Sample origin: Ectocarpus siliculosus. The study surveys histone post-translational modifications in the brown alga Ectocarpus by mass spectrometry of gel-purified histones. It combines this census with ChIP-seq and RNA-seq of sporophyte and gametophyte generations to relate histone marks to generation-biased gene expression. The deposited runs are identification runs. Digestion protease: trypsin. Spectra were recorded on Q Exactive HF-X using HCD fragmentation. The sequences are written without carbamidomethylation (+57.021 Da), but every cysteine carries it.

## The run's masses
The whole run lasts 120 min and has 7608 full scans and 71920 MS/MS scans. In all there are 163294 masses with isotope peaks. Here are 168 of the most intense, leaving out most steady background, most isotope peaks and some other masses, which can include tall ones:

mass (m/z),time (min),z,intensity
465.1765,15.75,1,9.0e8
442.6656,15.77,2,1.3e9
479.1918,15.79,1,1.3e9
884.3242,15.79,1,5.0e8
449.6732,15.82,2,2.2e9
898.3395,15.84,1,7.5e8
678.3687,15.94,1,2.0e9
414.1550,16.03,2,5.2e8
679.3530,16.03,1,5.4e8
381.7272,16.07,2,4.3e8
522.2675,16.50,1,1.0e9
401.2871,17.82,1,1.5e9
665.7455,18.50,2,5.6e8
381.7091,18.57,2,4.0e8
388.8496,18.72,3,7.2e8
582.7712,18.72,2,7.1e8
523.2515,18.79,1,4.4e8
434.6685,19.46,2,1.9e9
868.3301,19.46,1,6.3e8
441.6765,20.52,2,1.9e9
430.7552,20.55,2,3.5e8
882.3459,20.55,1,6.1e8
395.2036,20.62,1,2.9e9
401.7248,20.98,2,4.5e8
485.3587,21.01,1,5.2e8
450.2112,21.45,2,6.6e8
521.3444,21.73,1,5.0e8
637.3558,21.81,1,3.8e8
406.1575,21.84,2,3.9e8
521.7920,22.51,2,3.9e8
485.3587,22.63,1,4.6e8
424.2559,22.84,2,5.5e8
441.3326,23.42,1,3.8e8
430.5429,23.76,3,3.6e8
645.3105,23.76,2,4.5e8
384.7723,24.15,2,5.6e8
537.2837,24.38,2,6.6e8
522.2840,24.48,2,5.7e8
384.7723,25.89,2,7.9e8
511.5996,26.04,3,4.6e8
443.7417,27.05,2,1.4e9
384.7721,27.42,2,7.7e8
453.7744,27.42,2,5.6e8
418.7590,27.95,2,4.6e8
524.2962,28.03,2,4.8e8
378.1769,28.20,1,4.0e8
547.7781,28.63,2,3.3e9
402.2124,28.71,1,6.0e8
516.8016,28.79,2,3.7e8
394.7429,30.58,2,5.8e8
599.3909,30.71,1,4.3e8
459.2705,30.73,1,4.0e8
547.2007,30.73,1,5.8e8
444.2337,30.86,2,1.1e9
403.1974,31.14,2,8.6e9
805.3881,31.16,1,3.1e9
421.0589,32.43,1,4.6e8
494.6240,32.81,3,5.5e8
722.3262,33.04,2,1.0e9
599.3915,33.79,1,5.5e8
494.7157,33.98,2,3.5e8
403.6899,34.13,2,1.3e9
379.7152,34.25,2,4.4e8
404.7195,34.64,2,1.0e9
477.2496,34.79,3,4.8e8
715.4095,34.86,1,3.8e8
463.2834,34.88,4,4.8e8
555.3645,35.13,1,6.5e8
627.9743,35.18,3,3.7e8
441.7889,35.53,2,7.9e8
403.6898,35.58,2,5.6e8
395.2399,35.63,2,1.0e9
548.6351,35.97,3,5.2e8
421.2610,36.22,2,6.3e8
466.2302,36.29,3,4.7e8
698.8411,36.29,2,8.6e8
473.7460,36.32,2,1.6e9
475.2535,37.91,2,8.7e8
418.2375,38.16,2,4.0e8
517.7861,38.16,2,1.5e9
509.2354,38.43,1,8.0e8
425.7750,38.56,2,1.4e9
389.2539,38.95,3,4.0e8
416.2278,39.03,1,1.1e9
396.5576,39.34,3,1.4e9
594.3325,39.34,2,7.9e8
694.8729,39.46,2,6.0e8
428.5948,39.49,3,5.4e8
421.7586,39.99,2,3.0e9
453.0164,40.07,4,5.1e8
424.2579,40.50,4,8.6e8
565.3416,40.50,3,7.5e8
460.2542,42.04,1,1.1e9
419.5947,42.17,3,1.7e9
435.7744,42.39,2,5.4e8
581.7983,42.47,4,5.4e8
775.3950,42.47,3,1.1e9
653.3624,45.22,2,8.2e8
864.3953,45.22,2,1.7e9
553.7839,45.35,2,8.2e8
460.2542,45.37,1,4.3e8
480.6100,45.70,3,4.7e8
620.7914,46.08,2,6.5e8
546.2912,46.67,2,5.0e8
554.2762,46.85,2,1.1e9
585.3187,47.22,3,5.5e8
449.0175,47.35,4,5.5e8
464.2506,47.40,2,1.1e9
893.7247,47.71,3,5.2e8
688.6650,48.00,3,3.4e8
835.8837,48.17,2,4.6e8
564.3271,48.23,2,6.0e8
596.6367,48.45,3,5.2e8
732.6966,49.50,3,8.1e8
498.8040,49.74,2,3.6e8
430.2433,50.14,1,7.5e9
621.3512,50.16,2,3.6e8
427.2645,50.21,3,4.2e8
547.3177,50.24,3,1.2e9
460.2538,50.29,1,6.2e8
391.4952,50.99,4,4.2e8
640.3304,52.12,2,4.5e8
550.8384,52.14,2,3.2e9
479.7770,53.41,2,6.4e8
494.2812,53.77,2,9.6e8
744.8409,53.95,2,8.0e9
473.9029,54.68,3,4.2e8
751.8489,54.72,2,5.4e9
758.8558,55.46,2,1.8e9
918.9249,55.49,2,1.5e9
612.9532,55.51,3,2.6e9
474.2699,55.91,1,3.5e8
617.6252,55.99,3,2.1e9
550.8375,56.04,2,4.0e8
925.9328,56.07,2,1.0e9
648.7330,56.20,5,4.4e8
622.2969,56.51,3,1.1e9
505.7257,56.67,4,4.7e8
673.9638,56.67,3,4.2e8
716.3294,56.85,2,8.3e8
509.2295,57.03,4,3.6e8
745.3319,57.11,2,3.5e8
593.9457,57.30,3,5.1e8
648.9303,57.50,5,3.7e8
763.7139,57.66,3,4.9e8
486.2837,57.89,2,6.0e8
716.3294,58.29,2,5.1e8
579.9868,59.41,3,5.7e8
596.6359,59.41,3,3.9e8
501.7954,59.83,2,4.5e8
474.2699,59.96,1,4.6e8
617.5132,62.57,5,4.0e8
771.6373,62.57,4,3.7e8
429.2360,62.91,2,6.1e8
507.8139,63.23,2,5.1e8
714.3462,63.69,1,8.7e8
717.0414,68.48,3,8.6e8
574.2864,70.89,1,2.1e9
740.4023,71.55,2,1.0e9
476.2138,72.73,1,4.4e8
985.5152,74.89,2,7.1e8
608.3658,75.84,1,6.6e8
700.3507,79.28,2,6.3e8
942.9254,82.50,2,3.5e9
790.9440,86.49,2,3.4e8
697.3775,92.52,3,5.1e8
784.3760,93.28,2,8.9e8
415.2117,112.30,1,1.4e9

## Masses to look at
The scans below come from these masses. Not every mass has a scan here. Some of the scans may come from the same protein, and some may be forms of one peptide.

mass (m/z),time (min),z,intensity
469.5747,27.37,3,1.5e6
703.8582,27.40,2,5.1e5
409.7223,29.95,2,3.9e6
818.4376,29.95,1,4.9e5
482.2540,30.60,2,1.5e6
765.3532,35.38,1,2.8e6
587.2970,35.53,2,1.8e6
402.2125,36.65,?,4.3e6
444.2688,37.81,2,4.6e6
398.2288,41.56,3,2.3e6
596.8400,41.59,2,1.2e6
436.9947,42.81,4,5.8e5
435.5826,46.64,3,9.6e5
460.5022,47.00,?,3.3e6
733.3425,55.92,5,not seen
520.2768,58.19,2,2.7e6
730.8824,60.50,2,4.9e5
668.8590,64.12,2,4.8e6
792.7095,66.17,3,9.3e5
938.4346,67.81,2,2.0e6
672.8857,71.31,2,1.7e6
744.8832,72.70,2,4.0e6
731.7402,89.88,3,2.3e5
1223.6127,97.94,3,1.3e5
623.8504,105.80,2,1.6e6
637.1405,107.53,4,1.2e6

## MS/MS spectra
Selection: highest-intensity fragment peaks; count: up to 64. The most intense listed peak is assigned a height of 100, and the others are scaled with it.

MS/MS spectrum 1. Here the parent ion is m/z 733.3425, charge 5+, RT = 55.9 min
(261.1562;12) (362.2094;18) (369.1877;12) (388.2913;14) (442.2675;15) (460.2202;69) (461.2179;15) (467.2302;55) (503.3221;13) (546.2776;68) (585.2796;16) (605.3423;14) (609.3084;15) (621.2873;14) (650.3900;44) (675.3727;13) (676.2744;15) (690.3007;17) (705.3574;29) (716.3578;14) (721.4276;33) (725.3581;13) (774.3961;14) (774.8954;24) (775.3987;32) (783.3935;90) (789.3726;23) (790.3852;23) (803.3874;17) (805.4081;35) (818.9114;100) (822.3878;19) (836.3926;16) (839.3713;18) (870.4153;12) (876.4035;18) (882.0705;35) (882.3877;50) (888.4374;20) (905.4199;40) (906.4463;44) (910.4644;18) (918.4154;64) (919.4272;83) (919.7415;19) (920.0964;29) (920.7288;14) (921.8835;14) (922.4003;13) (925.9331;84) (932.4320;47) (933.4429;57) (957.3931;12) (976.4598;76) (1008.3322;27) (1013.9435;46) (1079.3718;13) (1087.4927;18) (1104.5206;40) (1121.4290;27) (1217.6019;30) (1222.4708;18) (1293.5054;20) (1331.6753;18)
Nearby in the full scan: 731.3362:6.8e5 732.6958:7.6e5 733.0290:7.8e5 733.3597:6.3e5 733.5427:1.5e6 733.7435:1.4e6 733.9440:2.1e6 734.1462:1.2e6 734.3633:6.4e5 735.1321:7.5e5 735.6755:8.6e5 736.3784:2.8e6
Candidates: no peptide assigned

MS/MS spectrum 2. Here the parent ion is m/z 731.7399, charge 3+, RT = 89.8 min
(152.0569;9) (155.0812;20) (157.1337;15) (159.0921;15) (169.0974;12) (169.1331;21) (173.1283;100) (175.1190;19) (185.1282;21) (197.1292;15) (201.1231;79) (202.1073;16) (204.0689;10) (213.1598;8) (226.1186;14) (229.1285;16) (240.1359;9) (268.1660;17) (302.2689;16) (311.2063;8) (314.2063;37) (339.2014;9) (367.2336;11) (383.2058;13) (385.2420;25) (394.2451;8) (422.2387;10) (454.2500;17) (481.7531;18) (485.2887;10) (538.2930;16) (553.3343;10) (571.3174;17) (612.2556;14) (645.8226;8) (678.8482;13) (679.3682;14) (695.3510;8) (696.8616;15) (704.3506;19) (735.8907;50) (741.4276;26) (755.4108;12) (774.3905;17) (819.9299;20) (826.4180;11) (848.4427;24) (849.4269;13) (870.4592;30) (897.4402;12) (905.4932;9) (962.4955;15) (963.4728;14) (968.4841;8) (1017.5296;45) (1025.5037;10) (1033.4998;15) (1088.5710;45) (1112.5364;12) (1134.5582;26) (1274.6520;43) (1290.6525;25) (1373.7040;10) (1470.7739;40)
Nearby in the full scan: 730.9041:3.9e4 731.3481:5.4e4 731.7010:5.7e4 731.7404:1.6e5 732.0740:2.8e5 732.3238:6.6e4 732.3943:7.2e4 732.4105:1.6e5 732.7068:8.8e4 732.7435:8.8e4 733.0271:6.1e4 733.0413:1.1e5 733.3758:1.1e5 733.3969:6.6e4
Candidates:
* TVLALGPAPVWAFEGISSHLK (prob. 99%)
Protein: peptidyl-tRNA hydrolase (Esi_0305_0017, D7FWG4)
Interpreted peaks: internal GP at 155.08 | internal LA-CO at 157.13 | W immonium at 159.09 | internal PA at 169.10 | internal PV-CO at 169.13 | a2 at 173.13 | internal LA at 185.13 | internal PV at 197.13 | b2 at 201.12 | internal VL at 213.16 | internal GPA at 226.12 | internal LGP at 268.17 | b3 at 314.21 | internal ALGP at 339.20 | b4-H2O at 367.23 | internal PVW at 383.21 | b4 at 385.24 | y5 at 571.32 | y12-NH3 2+ at 678.85 | y13 2+ at 735.89 | y7 at 741.43 | y15 2+ at 819.93 | y16 2+ at 848.44 | y8 at 870.46 | y9 at 1017.53 | y10 at 1088.57 | y11 at 1274.65 | y12 at 1373.70 | y13 at 1470.77

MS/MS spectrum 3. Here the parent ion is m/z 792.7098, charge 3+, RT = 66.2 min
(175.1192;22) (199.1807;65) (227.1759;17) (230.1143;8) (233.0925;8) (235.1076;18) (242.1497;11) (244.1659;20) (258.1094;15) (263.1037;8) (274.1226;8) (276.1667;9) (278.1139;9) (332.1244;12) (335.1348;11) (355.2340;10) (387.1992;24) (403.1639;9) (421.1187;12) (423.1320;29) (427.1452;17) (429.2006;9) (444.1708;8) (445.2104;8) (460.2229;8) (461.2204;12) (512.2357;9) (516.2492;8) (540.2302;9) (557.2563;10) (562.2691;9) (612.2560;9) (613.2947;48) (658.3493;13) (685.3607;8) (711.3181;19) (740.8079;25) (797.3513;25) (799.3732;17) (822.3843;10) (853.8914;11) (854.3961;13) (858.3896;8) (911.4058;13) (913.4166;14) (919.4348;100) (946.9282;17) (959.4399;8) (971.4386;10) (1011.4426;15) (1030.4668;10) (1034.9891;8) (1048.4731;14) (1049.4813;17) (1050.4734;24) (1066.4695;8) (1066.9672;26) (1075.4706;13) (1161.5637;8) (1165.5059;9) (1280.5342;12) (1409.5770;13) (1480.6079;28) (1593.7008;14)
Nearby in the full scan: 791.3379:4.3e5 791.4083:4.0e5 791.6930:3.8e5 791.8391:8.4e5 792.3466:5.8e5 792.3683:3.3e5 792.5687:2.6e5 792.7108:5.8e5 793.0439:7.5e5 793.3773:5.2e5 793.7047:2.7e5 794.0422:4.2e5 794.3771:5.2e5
Candidates:
* IIQEADIIAEDDHNWPEPDR (prob. 99%)
Protein: Mago nashi (MGO, D7FPG1)
Interpreted peaks: y1 at 175.12 | a2 at 199.18 | b2 at 227.18 | internal QE-CO at 230.11 | internal IQ at 242.15 | internal QE at 258.11 | b3 at 355.23 | y3 at 387.20 | internal EADI at 429.20 | internal QEAD at 444.17 | y5 at 613.29 | y12 2+ at 740.81 | y13 2+ at 797.35 | y6 at 799.37 | y14 2+ at 853.89 | y14 2+ 13C at 854.40 | y15 2+ at 911.41 | y7 at 913.42 | y16 2+ at 946.93 | y17 2+ at 1011.44 | b18-H2O 2+ at 1034.99 | y8 at 1050.47 | y18-H2O 2+ at 1066.47 | y18-NH3 2+ at 1066.97 | y18 2+ at 1075.47 | y9 at 1165.51 | y10 at 1280.53 | y11 at 1409.58 | y12 at 1480.61 | y13 at 1593.70

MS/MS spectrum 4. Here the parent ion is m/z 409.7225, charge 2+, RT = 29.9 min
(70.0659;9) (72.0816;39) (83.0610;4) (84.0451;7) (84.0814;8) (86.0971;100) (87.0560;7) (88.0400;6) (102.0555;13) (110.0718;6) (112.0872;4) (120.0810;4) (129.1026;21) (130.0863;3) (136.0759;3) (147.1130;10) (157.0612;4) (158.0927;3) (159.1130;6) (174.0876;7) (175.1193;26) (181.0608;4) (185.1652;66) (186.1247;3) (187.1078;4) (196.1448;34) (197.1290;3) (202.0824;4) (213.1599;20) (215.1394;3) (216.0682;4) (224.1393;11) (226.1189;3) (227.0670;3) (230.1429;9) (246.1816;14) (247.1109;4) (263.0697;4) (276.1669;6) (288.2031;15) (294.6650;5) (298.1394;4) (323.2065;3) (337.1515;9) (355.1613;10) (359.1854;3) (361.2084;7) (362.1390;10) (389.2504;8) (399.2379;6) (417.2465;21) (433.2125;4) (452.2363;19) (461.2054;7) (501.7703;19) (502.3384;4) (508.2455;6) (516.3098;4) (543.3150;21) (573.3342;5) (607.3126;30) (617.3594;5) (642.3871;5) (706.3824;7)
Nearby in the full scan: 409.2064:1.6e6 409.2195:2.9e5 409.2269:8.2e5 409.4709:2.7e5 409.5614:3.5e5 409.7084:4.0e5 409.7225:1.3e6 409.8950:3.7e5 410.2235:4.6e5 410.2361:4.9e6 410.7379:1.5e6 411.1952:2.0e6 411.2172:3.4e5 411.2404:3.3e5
Candidates:
* NSDLLTR (prob. 98%)
Protein: Cyclic nucleotide-binding domain-containing protein (Esi_0388_0005, D8LM64)
Interpreted peaks: L/I immonium at 86.10 | a1 at 87.06 | D immonium at 88.04 | R-NH3 immonium at 112.09 | y1-NH3 at 158.09 | a2 at 174.09 | y1 at 175.12 | b2 at 202.08 | y2 at 276.17 | y3 at 389.25 | y4 at 502.34 | y5 at 617.36
Likely co-fragmented peptide: IVVM(ox)DVK (2+), giving y1 at 147.11 | b2 at 213.16 | y2 at 246.18 | y3 at 361.21 | y4 at 508.25 | y5 at 607.31 | y6 at 706.38

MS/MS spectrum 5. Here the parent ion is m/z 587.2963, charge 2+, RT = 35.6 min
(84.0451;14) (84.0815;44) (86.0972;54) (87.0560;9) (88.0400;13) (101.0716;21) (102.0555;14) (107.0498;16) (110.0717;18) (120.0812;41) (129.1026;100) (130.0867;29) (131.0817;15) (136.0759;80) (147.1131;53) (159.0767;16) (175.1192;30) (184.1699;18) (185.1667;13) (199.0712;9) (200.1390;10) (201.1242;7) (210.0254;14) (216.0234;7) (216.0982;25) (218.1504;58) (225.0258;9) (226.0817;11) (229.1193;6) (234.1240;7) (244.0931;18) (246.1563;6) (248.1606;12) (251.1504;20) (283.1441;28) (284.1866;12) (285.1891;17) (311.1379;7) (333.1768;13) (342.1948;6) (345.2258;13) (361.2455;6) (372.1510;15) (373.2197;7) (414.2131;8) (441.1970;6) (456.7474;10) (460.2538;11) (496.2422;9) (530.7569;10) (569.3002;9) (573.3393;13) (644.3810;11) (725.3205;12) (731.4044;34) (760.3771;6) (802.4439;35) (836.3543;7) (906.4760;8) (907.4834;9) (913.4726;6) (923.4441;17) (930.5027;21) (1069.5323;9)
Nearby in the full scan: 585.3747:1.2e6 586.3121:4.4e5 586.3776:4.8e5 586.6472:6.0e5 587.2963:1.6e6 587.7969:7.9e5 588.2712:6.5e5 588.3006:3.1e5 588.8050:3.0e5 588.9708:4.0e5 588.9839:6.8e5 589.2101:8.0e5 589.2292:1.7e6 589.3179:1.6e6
Candidates:
* NEQASALDVAR (prob. 99%)
Protein: Myosin I, high molecular weight-Acanthamoeba sp (Esi_0290_0026, D7FVH2)
Interpreted peaks: E-H2O immonium at 84.05 | L/I immonium at 86.10 | a1 at 87.06 | D immonium at 88.04 | Q immonium at 101.07 | E immonium at 102.06 | y1 at 175.12 | a2 at 216.10 | b2-H2O at 226.08 | b2 at 244.09 | y2 at 246.16 | y3 at 345.23 | b3 at 372.15 | y9-H2O 2+ at 456.75 | y4 at 460.25 | y5 at 573.34 | y6 at 644.38 | y7 at 731.40 | y8 at 802.44 | y9-NH3 at 913.47 | y9 at 930.50

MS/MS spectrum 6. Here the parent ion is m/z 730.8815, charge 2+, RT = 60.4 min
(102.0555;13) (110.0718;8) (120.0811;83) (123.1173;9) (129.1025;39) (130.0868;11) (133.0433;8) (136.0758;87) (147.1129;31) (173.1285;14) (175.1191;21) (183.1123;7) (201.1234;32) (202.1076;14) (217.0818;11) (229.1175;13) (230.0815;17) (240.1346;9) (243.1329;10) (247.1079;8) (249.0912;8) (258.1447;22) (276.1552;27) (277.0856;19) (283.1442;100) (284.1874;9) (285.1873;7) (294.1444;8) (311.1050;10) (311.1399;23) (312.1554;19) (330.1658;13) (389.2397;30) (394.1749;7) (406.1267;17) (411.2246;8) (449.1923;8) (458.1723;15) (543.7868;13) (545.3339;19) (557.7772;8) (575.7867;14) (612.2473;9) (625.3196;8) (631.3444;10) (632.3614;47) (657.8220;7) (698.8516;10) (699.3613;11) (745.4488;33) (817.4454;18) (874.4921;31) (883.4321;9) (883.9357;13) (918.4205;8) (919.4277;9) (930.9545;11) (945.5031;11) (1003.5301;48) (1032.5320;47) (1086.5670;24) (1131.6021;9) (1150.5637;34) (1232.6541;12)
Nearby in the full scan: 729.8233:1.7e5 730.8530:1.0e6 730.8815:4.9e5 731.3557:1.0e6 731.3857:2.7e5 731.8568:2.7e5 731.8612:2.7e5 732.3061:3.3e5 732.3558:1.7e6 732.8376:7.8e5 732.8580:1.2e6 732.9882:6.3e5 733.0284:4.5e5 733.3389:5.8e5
Candidates:
* EVTVSQSVLDEVR (prob. 99%)
Protein: Mago nashi (MGO, D7FPG1)
Interpreted peaks: a1 at 102.06 | y1 at 175.12 | a2 at 201.12 | b2 at 229.12 | b3-H2O at 312.16 | b3 at 330.17 | b4-H2O at 411.22 | y5 at 631.34 | y7 at 817.45 | y8 at 945.50 | y9 at 1032.53 | y10 at 1131.60 | y11 at 1232.65

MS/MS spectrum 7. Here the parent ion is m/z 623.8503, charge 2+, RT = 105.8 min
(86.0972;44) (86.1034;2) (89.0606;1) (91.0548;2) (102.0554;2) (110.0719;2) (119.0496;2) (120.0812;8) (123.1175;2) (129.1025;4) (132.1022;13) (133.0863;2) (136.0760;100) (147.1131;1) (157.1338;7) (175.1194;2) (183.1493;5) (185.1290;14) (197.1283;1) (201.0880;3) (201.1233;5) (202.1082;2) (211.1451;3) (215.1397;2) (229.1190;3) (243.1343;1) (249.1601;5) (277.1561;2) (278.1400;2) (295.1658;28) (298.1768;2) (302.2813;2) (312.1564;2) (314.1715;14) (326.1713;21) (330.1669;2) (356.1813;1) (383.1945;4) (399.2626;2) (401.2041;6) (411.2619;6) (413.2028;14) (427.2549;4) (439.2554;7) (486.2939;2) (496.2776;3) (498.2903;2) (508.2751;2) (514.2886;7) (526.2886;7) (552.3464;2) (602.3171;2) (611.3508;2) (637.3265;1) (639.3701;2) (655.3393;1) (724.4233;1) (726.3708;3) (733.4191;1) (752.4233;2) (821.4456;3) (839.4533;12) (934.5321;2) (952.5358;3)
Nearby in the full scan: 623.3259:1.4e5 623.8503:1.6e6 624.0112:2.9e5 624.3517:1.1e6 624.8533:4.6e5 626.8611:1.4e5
Candidates:
* LAEISPLDIYL (prob. 99%)
Protein: Cyclic nucleotide-binding domain-containing protein (Esi_0388_0005, D8LM64)
Interpreted peaks: L/I immonium at 86.10 | E immonium at 102.06 | y1 at 132.10 | Y immonium at 136.08 | a2 at 157.13 | internal PL-CO at 183.15 | b2 at 185.13 | internal AE at 201.09 | internal IS at 201.12 | internal PL at 211.15 | internal EI-CO at 215.14 | internal LD at 229.12 | internal EI at 243.13 | y2-H2O at 277.16 | y2 at 295.17 | internal ISP at 298.18 | internal EIS-H2O at 312.16 | b3 at 314.17 | internal PLD at 326.17 | internal EIS at 330.17 | a4 at 399.26 | internal AEIS at 401.20 | internal ISPL at 411.26 | internal SPLD at 413.20 | b4 at 427.25 | internal PLDI at 439.26 | a5 at 486.29 | b5-H2O at 496.28 | b5 at 514.29 | internal PLDIY at 602.32 | b7 at 724.42 | y6 at 733.42 | b8-H2O at 821.45 | b8 at 839.45 | b9-H2O at 934.53 | b9 at 952.54

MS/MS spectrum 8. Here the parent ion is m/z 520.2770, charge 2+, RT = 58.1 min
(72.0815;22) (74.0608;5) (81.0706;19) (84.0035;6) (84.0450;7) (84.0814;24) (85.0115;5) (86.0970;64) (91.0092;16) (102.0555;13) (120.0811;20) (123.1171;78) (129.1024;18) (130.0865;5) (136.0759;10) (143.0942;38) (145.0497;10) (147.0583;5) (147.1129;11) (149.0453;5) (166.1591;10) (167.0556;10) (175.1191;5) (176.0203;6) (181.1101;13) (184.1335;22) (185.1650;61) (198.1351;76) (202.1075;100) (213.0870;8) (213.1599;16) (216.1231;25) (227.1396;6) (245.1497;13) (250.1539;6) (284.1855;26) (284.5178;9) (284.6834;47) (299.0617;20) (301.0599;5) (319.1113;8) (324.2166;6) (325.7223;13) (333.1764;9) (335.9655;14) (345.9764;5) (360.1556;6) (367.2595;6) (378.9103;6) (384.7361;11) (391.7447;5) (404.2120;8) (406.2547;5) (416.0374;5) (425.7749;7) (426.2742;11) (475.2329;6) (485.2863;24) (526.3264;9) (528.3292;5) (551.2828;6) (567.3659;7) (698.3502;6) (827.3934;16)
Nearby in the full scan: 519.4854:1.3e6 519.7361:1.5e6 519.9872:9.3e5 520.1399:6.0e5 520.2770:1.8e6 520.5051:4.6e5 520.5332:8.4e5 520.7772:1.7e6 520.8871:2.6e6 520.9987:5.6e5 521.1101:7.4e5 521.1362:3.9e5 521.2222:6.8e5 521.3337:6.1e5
Candidates:
* VIEFFAGEK (prob. 99%)
Protein: Haloacid dehalogenase-like hydrolase (Esi_0100_0020, D8LC90)
Interpreted peaks: V immonium at 72.08 | E-H2O immonium at 84.05 | K-NH3 immonium at 84.08 | L/I immonium at 86.10 | E immonium at 102.06 | F immonium at 120.08 | y1-H2O at 129.10 | y1-NH3 at 130.09 | y1 at 147.11 | a2 at 185.17 | b2 at 213.16 | y3 at 333.18 | y4 at 404.21 | y5 at 551.28 | y6 at 698.35 | y7 at 827.39

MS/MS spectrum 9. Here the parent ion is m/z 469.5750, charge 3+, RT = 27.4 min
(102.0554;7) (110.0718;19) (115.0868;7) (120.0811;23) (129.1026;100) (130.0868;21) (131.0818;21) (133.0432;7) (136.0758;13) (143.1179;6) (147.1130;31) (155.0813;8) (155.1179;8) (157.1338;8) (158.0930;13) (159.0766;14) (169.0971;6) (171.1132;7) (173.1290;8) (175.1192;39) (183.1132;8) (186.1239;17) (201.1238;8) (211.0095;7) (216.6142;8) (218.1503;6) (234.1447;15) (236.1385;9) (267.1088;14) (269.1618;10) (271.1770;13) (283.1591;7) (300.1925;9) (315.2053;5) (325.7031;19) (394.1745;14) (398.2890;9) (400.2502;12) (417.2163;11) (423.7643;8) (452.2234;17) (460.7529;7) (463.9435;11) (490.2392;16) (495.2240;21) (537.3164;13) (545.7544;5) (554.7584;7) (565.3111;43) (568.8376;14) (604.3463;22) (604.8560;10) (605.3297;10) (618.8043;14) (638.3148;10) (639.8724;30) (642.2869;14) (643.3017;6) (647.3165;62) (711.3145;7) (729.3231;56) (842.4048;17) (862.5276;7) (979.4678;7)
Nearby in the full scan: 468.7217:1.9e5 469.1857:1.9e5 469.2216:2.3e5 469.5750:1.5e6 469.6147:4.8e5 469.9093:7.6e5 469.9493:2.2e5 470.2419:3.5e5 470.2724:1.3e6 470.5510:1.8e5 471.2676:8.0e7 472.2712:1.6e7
Candidates:
* LGKEHISFTCSK (prob. 99%)
Protein: Mago nashi (MGO, D7FPG1)
Interpreted peaks: E immonium at 102.06 | H immonium at 110.07 | F immonium at 120.08 | y1-H2O at 129.10 | y1-NH3 at 130.09 | C(cam) immonium at 133.04 | a2 at 143.12 | y1 at 147.11 | b2 at 171.11 | internal IS-CO at 173.13 | internal IS-H2O at 183.11 | internal GK at 186.12 | internal IS at 201.12 | y2 at 234.14 | internal EH at 267.11 | b5 2+ at 283.16 | y3 at 394.17 | internal GKEH at 452.22 | y8 2+ at 490.24 | y4 at 495.22 | a5 at 537.32 | y9-H2O 2+ at 545.75 | y9 2+ at 554.76 | b5 at 565.31 | y10 2+ at 618.80 | y11-H2O 2+ at 638.31 | y5 at 642.29 | y11 2+ at 647.32 | y6-H2O at 711.31 | y6 at 729.32 | y7 at 842.40 | y8 at 979.47

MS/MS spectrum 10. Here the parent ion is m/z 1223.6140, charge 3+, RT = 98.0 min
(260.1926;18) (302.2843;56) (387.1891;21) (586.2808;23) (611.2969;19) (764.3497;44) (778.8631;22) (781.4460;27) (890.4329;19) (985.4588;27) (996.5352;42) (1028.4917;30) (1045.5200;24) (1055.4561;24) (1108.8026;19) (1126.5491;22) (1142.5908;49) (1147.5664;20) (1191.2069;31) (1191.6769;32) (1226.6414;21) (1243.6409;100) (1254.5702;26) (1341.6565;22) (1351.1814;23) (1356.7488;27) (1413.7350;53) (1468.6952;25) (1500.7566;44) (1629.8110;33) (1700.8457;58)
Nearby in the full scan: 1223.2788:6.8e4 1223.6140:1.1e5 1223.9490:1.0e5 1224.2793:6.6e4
Candidates: unidentified

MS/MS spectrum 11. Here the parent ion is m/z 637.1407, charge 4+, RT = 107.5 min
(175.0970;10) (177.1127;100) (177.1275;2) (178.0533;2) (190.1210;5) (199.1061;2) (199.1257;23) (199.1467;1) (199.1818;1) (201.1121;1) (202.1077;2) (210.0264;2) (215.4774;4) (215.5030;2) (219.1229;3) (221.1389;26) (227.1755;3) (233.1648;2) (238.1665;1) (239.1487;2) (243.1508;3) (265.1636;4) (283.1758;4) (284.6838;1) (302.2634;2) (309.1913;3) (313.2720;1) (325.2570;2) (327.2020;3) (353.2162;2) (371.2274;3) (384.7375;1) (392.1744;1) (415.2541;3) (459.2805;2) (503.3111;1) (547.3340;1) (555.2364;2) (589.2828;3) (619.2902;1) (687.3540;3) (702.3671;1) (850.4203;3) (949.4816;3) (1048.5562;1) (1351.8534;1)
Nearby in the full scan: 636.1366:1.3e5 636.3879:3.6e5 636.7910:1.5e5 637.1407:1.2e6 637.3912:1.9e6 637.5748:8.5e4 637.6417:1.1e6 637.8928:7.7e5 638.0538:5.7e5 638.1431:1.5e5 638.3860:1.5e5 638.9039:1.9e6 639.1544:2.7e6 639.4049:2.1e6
Candidates: unknown

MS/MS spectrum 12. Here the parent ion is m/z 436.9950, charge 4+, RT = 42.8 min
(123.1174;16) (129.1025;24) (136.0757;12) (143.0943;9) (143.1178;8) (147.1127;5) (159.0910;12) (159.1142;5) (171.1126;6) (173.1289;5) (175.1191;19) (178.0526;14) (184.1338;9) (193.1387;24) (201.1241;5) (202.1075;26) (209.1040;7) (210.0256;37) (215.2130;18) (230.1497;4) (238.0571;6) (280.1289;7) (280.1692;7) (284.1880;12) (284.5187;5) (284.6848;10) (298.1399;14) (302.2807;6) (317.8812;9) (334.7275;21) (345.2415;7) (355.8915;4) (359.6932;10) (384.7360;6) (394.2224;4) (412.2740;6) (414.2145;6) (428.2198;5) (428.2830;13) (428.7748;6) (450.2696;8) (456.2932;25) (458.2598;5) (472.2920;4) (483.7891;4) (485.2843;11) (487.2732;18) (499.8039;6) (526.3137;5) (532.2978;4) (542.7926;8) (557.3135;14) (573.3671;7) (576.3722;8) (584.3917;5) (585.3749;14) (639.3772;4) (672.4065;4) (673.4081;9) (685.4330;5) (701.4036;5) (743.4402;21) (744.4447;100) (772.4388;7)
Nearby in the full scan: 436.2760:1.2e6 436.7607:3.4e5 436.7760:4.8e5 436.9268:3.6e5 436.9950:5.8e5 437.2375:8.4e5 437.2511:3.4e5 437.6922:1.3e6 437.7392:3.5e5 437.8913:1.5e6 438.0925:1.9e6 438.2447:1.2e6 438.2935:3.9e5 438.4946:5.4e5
Candidates:
* KEVTVSQSVLDEVRR (prob. 70%)
* other (prob. 30%)
Protein: Mago nashi (MGO, D7FPG1), if the peptide is right
Interpreted peaks: y1 at 175.12 | a2 at 230.15 | y4 2+ at 280.17 | y6 2+ at 394.22 | y3-H2O at 412.27 | b4 at 458.26 | y8 2+ at 487.27 | y9-NH3 2+ at 542.79

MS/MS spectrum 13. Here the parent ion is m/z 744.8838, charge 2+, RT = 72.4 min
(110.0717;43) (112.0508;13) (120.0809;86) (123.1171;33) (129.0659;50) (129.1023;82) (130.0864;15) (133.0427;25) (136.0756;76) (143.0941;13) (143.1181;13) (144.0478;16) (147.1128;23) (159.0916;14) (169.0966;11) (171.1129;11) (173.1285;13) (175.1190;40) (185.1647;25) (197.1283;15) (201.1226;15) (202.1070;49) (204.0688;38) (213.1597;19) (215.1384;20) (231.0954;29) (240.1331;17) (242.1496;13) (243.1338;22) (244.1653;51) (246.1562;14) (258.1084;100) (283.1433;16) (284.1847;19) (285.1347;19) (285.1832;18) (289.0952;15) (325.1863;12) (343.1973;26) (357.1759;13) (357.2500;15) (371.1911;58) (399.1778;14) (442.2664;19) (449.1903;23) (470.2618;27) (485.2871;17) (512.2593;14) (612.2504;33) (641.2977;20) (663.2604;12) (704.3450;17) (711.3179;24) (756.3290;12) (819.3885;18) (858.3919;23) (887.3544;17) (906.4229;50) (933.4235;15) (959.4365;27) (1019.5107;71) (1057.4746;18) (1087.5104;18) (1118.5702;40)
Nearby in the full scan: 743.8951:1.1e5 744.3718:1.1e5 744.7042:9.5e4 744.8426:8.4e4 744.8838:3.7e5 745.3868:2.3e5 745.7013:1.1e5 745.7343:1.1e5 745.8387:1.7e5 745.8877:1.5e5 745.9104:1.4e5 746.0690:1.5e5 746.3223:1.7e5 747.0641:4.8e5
Candidates:
* GAEIVISDMTDLPK (prob. 99%)
Protein: Haloacid dehalogenase-like hydrolase (Esi_0100_0020, D8LC90)
Interpreted peaks: b2 at 129.07 | y1-H2O at 129.10 | y1-NH3 at 130.09 | y1 at 147.11 | y2 at 244.17 | b3 at 258.11 | a4 at 343.20 | y3 at 357.25 | b4 at 371.19 | a5 at 442.27 | b5 at 470.26 | y7 at 819.39 | y8 at 906.42 | y9 at 1019.51 | y10 at 1118.57
Likely co-fragmented peptide: GFGHIVLTTTFGIMDHEEAR (3+), giving y1 at 175.12 | y2 at 246.16 | b4 at 399.18 | b5 at 512.26 | y5 at 641.30 | y6 at 756.33 | y9 at 1057.47

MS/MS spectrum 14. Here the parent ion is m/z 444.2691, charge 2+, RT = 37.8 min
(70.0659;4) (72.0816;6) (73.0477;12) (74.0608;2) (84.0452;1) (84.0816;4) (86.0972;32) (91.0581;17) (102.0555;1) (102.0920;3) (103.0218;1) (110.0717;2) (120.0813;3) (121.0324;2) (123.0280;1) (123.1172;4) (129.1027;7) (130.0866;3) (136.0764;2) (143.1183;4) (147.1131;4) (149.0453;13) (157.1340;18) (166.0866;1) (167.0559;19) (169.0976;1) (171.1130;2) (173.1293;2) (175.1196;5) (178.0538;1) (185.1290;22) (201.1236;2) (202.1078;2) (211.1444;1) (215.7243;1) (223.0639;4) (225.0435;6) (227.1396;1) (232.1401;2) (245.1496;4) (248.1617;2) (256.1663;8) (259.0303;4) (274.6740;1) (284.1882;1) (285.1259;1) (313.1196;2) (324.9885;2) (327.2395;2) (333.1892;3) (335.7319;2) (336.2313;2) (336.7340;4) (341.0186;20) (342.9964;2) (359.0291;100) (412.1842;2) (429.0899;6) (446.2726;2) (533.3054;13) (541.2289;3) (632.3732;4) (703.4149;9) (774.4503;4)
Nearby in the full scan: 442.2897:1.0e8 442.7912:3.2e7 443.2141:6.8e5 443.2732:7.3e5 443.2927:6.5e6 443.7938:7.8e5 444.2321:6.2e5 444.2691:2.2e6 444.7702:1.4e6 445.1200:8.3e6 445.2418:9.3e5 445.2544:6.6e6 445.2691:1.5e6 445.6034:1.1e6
Candidates:
* IAAVSIASR (prob. 99%)
Protein: Cyclic nucleotide-binding domain-containing protein (Esi_0388_0005, D8LM64)
Interpreted peaks: V immonium at 72.08 | L/I immonium at 86.10 | a2 at 157.13 | y1 at 175.12 | b2 at 185.13 | b3 at 256.17 | y3 at 333.19 | y4 at 446.27 | y5 at 533.31 | y6 at 632.37 | y7 at 703.41 | y8 at 774.45

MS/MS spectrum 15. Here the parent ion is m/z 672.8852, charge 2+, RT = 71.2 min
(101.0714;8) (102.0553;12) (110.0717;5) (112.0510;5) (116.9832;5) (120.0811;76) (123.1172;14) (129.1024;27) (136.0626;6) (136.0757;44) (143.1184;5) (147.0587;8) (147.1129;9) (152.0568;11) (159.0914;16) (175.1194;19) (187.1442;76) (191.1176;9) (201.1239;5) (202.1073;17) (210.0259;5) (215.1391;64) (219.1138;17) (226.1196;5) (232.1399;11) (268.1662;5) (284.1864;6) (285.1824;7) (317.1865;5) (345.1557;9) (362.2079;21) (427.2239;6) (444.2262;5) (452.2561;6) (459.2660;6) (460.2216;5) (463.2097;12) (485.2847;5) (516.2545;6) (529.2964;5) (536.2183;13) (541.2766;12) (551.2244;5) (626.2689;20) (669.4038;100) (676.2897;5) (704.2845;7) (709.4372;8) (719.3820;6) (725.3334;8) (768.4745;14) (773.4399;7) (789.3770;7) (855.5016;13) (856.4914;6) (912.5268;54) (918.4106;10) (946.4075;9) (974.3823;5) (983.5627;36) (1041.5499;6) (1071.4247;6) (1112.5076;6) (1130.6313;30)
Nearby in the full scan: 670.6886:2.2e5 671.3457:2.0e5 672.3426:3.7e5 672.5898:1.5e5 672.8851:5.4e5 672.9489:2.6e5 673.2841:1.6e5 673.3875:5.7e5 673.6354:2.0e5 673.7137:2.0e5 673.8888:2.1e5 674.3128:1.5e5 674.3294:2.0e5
Candidates:
* TLFAGSVPIGLNR (prob. 99%)
Protein: Cyclic nucleotide-binding domain-containing protein (Esi_0388_0005, D8LM64)
Interpreted peaks: F immonium at 120.08 | y1 at 175.12 | a2 at 187.14 | internal FA-CO at 191.12 | b2 at 215.14 | internal FA at 219.11 | internal PIG at 268.17 | b3 at 362.21 | y4 at 459.27 | y6 at 669.40 | y7 at 768.47 | y8 at 855.50 | y9 at 912.53 | y10 at 983.56 | y11 at 1130.63

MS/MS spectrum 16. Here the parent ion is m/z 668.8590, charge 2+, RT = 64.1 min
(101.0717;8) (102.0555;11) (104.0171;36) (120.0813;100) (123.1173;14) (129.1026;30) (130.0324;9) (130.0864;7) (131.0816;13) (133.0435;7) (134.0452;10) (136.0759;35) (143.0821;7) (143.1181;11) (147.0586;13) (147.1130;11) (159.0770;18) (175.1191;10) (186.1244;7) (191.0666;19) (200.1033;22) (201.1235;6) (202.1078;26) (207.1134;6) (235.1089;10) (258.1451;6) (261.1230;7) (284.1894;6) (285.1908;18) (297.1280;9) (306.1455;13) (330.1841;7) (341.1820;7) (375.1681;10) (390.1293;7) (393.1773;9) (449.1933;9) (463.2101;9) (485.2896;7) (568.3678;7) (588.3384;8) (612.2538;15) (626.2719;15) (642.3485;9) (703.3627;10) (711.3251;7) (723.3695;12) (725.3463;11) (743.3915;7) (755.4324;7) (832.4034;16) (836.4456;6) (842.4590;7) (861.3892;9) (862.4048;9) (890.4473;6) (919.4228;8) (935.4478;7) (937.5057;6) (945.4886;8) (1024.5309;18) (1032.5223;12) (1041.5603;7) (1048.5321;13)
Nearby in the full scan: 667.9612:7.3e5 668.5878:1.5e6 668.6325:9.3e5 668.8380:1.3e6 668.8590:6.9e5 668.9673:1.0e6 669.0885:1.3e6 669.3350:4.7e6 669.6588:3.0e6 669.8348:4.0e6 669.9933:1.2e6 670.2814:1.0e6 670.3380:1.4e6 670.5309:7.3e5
Candidates:
* AAGLSTISEAFAAK (prob. 99%)
Protein: Haloacid dehalogenase-like hydrolase (Esi_0100_0020, D8LC90)
Interpreted peaks: E immonium at 102.06 | F immonium at 120.08 | y1-H2O at 129.10 | y1-NH3 at 130.09 | b2 at 143.08 | y1 at 147.11 | b3 at 200.10 | y2-NH3 at 201.12 | internal GLS at 258.15 | y7 at 723.37 | y8 at 836.45 | y9 at 937.51 | y10 at 1024.53 | b11 at 1048.53

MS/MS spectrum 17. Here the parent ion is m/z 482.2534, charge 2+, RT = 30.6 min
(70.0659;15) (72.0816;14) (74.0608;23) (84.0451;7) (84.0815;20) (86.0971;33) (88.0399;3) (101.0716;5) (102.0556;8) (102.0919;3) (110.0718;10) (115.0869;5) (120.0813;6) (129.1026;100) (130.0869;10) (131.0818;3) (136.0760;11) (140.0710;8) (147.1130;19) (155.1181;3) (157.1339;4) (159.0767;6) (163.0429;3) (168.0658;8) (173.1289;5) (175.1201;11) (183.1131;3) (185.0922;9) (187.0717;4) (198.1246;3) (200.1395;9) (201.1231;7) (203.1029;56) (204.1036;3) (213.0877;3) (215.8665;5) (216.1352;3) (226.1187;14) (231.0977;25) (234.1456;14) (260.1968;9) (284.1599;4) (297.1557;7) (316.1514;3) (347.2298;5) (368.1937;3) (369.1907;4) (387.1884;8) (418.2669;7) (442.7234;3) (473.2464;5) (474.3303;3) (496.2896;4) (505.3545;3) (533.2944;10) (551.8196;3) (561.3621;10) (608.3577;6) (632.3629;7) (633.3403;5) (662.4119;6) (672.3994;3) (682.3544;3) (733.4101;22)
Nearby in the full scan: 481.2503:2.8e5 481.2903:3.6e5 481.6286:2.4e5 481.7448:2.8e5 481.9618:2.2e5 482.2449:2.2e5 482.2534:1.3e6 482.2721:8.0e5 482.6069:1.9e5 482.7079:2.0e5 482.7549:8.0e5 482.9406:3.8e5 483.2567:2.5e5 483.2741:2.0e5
Candidates:
* TETVDALSK (prob. 99%)
Protein: Haloacid dehalogenase-like hydrolase (Esi_0100_0020, D8LC90)
Interpreted peaks: V immonium at 72.08 | a1 at 74.06 | E-H2O immonium at 84.05 | K-NH3 immonium at 84.08 | L/I immonium at 86.10 | D immonium at 88.04 | E immonium at 102.06 | y1-H2O at 129.10 | y1-NH3 at 130.09 | y1 at 147.11 | internal DA-CO at 159.08 | internal DA at 187.07 | y4-NH3 2+ at 201.12 | a2 at 203.10 | a2 13C at 204.10 | b2-H2O at 213.09 | y2-H2O at 216.14 | b2 at 231.10 | y2 at 234.15 | internal TVD at 316.15 | y3 at 347.23 | internal TVDA at 387.19 | y4 at 418.27 | parent-H2O 2+ at 473.25 | y5 at 533.29 | y6 at 632.36 | y7 at 733.41
Likely co-fragmented peptide: AKPQAADTTSTILK (3+), giving b2 at 200.14 | y2 at 260.20 | y4 at 474.33 | b5 at 496.29 | y5 at 561.36 | y6 at 662.41 | b7 at 682.35

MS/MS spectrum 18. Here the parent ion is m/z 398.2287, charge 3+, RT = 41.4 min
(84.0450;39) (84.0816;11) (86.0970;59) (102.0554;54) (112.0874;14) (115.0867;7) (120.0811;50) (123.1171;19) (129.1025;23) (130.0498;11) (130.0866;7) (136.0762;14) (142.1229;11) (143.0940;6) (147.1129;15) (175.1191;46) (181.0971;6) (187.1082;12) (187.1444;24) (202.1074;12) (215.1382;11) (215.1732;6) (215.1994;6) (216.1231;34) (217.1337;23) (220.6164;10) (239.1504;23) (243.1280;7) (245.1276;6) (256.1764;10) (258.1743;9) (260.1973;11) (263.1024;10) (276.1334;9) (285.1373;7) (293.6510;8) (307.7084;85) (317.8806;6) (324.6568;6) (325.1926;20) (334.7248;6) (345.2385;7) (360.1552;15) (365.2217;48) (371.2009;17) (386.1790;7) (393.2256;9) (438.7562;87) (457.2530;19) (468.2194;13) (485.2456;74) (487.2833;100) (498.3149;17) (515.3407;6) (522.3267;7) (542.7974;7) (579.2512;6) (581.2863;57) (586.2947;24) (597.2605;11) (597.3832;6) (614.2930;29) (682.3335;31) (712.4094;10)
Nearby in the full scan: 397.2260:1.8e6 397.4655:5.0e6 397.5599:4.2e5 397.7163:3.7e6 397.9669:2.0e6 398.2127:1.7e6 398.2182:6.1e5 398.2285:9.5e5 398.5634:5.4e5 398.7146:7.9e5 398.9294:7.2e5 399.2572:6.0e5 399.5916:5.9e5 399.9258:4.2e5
Candidates:
* FKPNPSVYLK (prob. 90%)
Protein: Haloacid dehalogenase-like hydrolase (Esi_0100_0020, D8LC90)
Interpreted peaks: K-NH3 immonium at 84.08 | L/I immonium at 86.10 | F immonium at 120.08 | y1-H2O at 129.10 | y1-NH3 at 130.09 | Y immonium at 136.08 | y1 at 147.11 | y2 at 260.20 | y4 at 522.33

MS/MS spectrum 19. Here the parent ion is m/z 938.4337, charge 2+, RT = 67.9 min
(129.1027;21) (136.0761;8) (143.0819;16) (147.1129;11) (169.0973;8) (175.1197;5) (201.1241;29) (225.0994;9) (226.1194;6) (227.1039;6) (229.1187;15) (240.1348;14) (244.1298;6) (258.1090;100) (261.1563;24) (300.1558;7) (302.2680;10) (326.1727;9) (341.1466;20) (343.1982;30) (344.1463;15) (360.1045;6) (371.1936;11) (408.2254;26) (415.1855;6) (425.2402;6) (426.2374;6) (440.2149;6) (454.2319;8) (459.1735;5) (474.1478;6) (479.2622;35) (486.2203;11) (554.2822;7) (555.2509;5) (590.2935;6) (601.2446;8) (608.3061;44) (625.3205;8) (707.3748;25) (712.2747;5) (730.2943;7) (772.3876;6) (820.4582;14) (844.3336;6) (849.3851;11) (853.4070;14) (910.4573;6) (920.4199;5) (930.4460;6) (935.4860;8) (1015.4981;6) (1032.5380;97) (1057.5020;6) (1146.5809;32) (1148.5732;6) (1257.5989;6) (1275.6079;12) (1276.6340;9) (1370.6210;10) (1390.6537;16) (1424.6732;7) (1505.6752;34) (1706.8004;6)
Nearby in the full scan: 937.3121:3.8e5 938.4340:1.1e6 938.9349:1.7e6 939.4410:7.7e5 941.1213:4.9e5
Candidates:
* AADIDDENPDLVEAFNK (prob. 99%)
Protein: Cyclic nucleotide-binding domain-containing protein (Esi_0388_0005, D8LM64)
Interpreted peaks: y1-H2O at 129.10 | b2 at 143.08 | y1 at 147.11 | internal DI-CO at 201.12 | internal DI at 229.12 | y2-NH3 at 244.13 | b3 at 258.11 | y2 at 261.16 | internal ADI at 300.16 | internal PDL at 326.17 | internal ENP at 341.15 | a4 at 343.20 | internal DID at 344.15 | internal DDE at 360.10 | b4 at 371.19 | y3 at 408.23 | internal ADID at 415.19 | internal PDLV at 425.24 | internal NPDL at 440.21 | internal DIDD at 459.17 | internal DDEN at 474.15 | y4 at 479.26 | b5 at 486.22 | internal PDLVE at 554.28 | y5-H2O at 590.29 | b6 at 601.24 | y5 at 608.31 | internal PDLVEA at 625.32 | y6 at 707.37 | b7-H2O at 712.27 | b7 at 730.29 | y7 at 820.46 | b8 at 844.33 | y8 at 935.49 | y9 at 1032.54 | y10 at 1146.58 | y12 at 1390.65 | y13 at 1505.68

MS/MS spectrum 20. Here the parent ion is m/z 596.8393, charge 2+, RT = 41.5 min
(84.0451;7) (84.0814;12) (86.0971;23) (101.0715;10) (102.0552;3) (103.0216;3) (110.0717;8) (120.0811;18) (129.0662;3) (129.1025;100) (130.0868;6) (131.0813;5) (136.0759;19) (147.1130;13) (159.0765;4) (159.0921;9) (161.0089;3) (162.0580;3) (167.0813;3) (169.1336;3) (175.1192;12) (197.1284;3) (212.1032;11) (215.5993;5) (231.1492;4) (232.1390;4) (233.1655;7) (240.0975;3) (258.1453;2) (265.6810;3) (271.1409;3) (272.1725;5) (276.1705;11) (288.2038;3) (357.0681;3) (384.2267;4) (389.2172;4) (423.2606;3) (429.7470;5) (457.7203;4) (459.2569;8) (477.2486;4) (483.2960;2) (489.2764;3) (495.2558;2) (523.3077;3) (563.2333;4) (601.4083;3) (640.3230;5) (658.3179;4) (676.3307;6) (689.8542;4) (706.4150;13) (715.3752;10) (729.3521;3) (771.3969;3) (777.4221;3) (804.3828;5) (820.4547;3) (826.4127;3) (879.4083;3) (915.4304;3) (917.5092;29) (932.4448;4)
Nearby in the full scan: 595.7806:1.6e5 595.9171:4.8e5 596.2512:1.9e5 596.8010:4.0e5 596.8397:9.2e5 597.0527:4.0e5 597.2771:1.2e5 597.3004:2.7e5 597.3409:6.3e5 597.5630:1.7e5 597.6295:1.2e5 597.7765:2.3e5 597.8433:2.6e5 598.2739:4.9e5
Candidates:
* FKPNPSVYLK (prob. 99%)
Protein: Haloacid dehalogenase-like hydrolase (Esi_0100_0020, D8LC90)
Interpreted peaks: K-NH3 immonium at 84.08 | L/I immonium at 86.10 | F immonium at 120.08 | y1-H2O at 129.10 | y1-NH3 at 130.09 | Y immonium at 136.08 | y1 at 147.11 | b2 at 276.17 | y3 at 423.26 | y8 2+ at 459.26 | internal PNPSV at 495.26 | y9 2+ at 523.31 | internal PNPSVY at 658.32 | y6 at 706.42 | y7 at 820.45 | y8 at 917.51
Likely co-fragmented peptide: IFQQIESDGR (2+), giving y1 at 175.12 | y2 at 232.14 | b3 at 389.22 | y6 at 676.33 | y7 at 804.38 | y8 at 932.44

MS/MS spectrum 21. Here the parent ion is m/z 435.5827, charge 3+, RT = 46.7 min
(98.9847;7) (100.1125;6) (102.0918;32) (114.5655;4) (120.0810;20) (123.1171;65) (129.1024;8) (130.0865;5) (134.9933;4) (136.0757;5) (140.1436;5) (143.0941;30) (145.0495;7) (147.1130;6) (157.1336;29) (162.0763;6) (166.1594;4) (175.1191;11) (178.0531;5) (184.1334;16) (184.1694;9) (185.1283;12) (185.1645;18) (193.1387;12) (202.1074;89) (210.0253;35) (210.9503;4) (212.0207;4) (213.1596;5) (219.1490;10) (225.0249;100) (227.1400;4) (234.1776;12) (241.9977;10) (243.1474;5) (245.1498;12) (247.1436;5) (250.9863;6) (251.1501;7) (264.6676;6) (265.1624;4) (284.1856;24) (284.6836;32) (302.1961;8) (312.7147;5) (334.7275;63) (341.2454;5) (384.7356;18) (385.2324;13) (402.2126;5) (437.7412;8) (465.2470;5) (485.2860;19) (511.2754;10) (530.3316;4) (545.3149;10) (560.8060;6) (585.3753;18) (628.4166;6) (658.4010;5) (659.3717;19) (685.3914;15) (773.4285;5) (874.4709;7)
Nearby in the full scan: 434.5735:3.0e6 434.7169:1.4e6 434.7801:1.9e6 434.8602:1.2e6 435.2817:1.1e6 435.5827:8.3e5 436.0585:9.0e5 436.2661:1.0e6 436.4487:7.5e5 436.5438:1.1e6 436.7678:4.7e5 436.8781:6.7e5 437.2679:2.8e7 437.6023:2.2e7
Candidates:
* ALVFTDIGQGRK (prob. 90%)
Protein: Cyclic nucleotide-binding domain-containing protein (Esi_0388_0005, D8LM64)
Interpreted peaks: F immonium at 120.08 | y1-H2O at 129.10 | y1-NH3 at 130.09 | y1 at 147.11 | a2 at 157.13 | b2 at 185.13 | y8 2+ at 437.74 | y9 2+ at 511.28 | y5 at 545.31 | y10 2+ at 560.81 | y6 at 658.40 | y7 at 773.43 | y8 at 874.47

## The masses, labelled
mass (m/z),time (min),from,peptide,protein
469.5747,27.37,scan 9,LGKEHISFTCSK,MGO
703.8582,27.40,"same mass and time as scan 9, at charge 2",LGKEHISFTCSK,MGO
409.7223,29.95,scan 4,NSDLLTR,Cyclic nucleotide-binding domain-containing protein (D8LM64)
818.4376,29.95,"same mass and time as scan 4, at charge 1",NSDLLTR,Cyclic nucleotide-binding domain-containing protein (D8LM64)
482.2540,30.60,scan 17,TETVDALSK,Haloacid dehalogenase-like hydrolase (D8LC90)
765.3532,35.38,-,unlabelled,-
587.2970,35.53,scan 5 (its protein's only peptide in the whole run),NEQASALDVAR,"Myosin I, high molecular weight-Acanthamoeba sp (D7FVH2) (rests on one peptide)"
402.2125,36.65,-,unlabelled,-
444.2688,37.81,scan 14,IAAVSIASR,Cyclic nucleotide-binding domain-containing protein (D8LM64)
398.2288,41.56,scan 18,FKPNPSVYLK,Haloacid dehalogenase-like hydrolase (D8LC90)
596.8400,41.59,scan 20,FKPNPSVYLK,Haloacid dehalogenase-like hydrolase (D8LC90)
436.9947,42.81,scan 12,KEVTVSQSVLDEVRR (uncertain),"MGO, if the peptide is right"
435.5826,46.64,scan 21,ALVFTDIGQGRK,Cyclic nucleotide-binding domain-containing protein (D8LM64)
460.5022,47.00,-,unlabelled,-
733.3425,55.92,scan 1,unlabelled,-
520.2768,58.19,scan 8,VIEFFAGEK,Haloacid dehalogenase-like hydrolase (D8LC90)
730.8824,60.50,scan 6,EVTVSQSVLDEVR,MGO
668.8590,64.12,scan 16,AAGLSTISEAFAAK,Haloacid dehalogenase-like hydrolase (D8LC90)
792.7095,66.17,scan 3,IIQEADIIAEDDHNWPEPDR,MGO
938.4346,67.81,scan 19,AADIDDENPDLVEAFNK,Cyclic nucleotide-binding domain-containing protein (D8LM64)
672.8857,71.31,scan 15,TLFAGSVPIGLNR,Cyclic nucleotide-binding domain-containing protein (D8LM64)
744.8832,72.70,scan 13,GAEIVISDMTDLPK,Haloacid dehalogenase-like hydrolase (D8LC90)
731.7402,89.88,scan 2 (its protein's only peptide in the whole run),TVLALGPAPVWAFEGISSHLK,peptidyl-tRNA hydrolase (D7FWG4) (rests on one peptide)
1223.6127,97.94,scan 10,unlabelled,-
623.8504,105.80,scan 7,LAEISPLDIYL,Cyclic nucleotide-binding domain-containing protein (D8LM64)
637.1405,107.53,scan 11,unlabelled,-

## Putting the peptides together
- Scans 3, 6 and 9: 3 peptides of Mago nashi (MGO, D7FPG1). These scans cover residues 28-40, 42-61 and 71-82 of its 129 residues. Scan 12 may belong here too.
- Scans 4, 7, 14, 15, 19 and 21: 6 peptides of Cyclic nucleotide-binding domain-containing protein (Esi_0388_0005, D8LM64). These scans cover residues 425-431, 446-462, 868-879, 952-964 and 1042-1061 of its 1061 residues.
- Scans 8, 13, 16, 17, 18 and 20: 5 peptides of Haloacid dehalogenase-like hydrolase (Esi_0100_0020, D8LC90). These scans cover residues 76-89, 131-139, 202-211 and 276-298 of its 327 residues.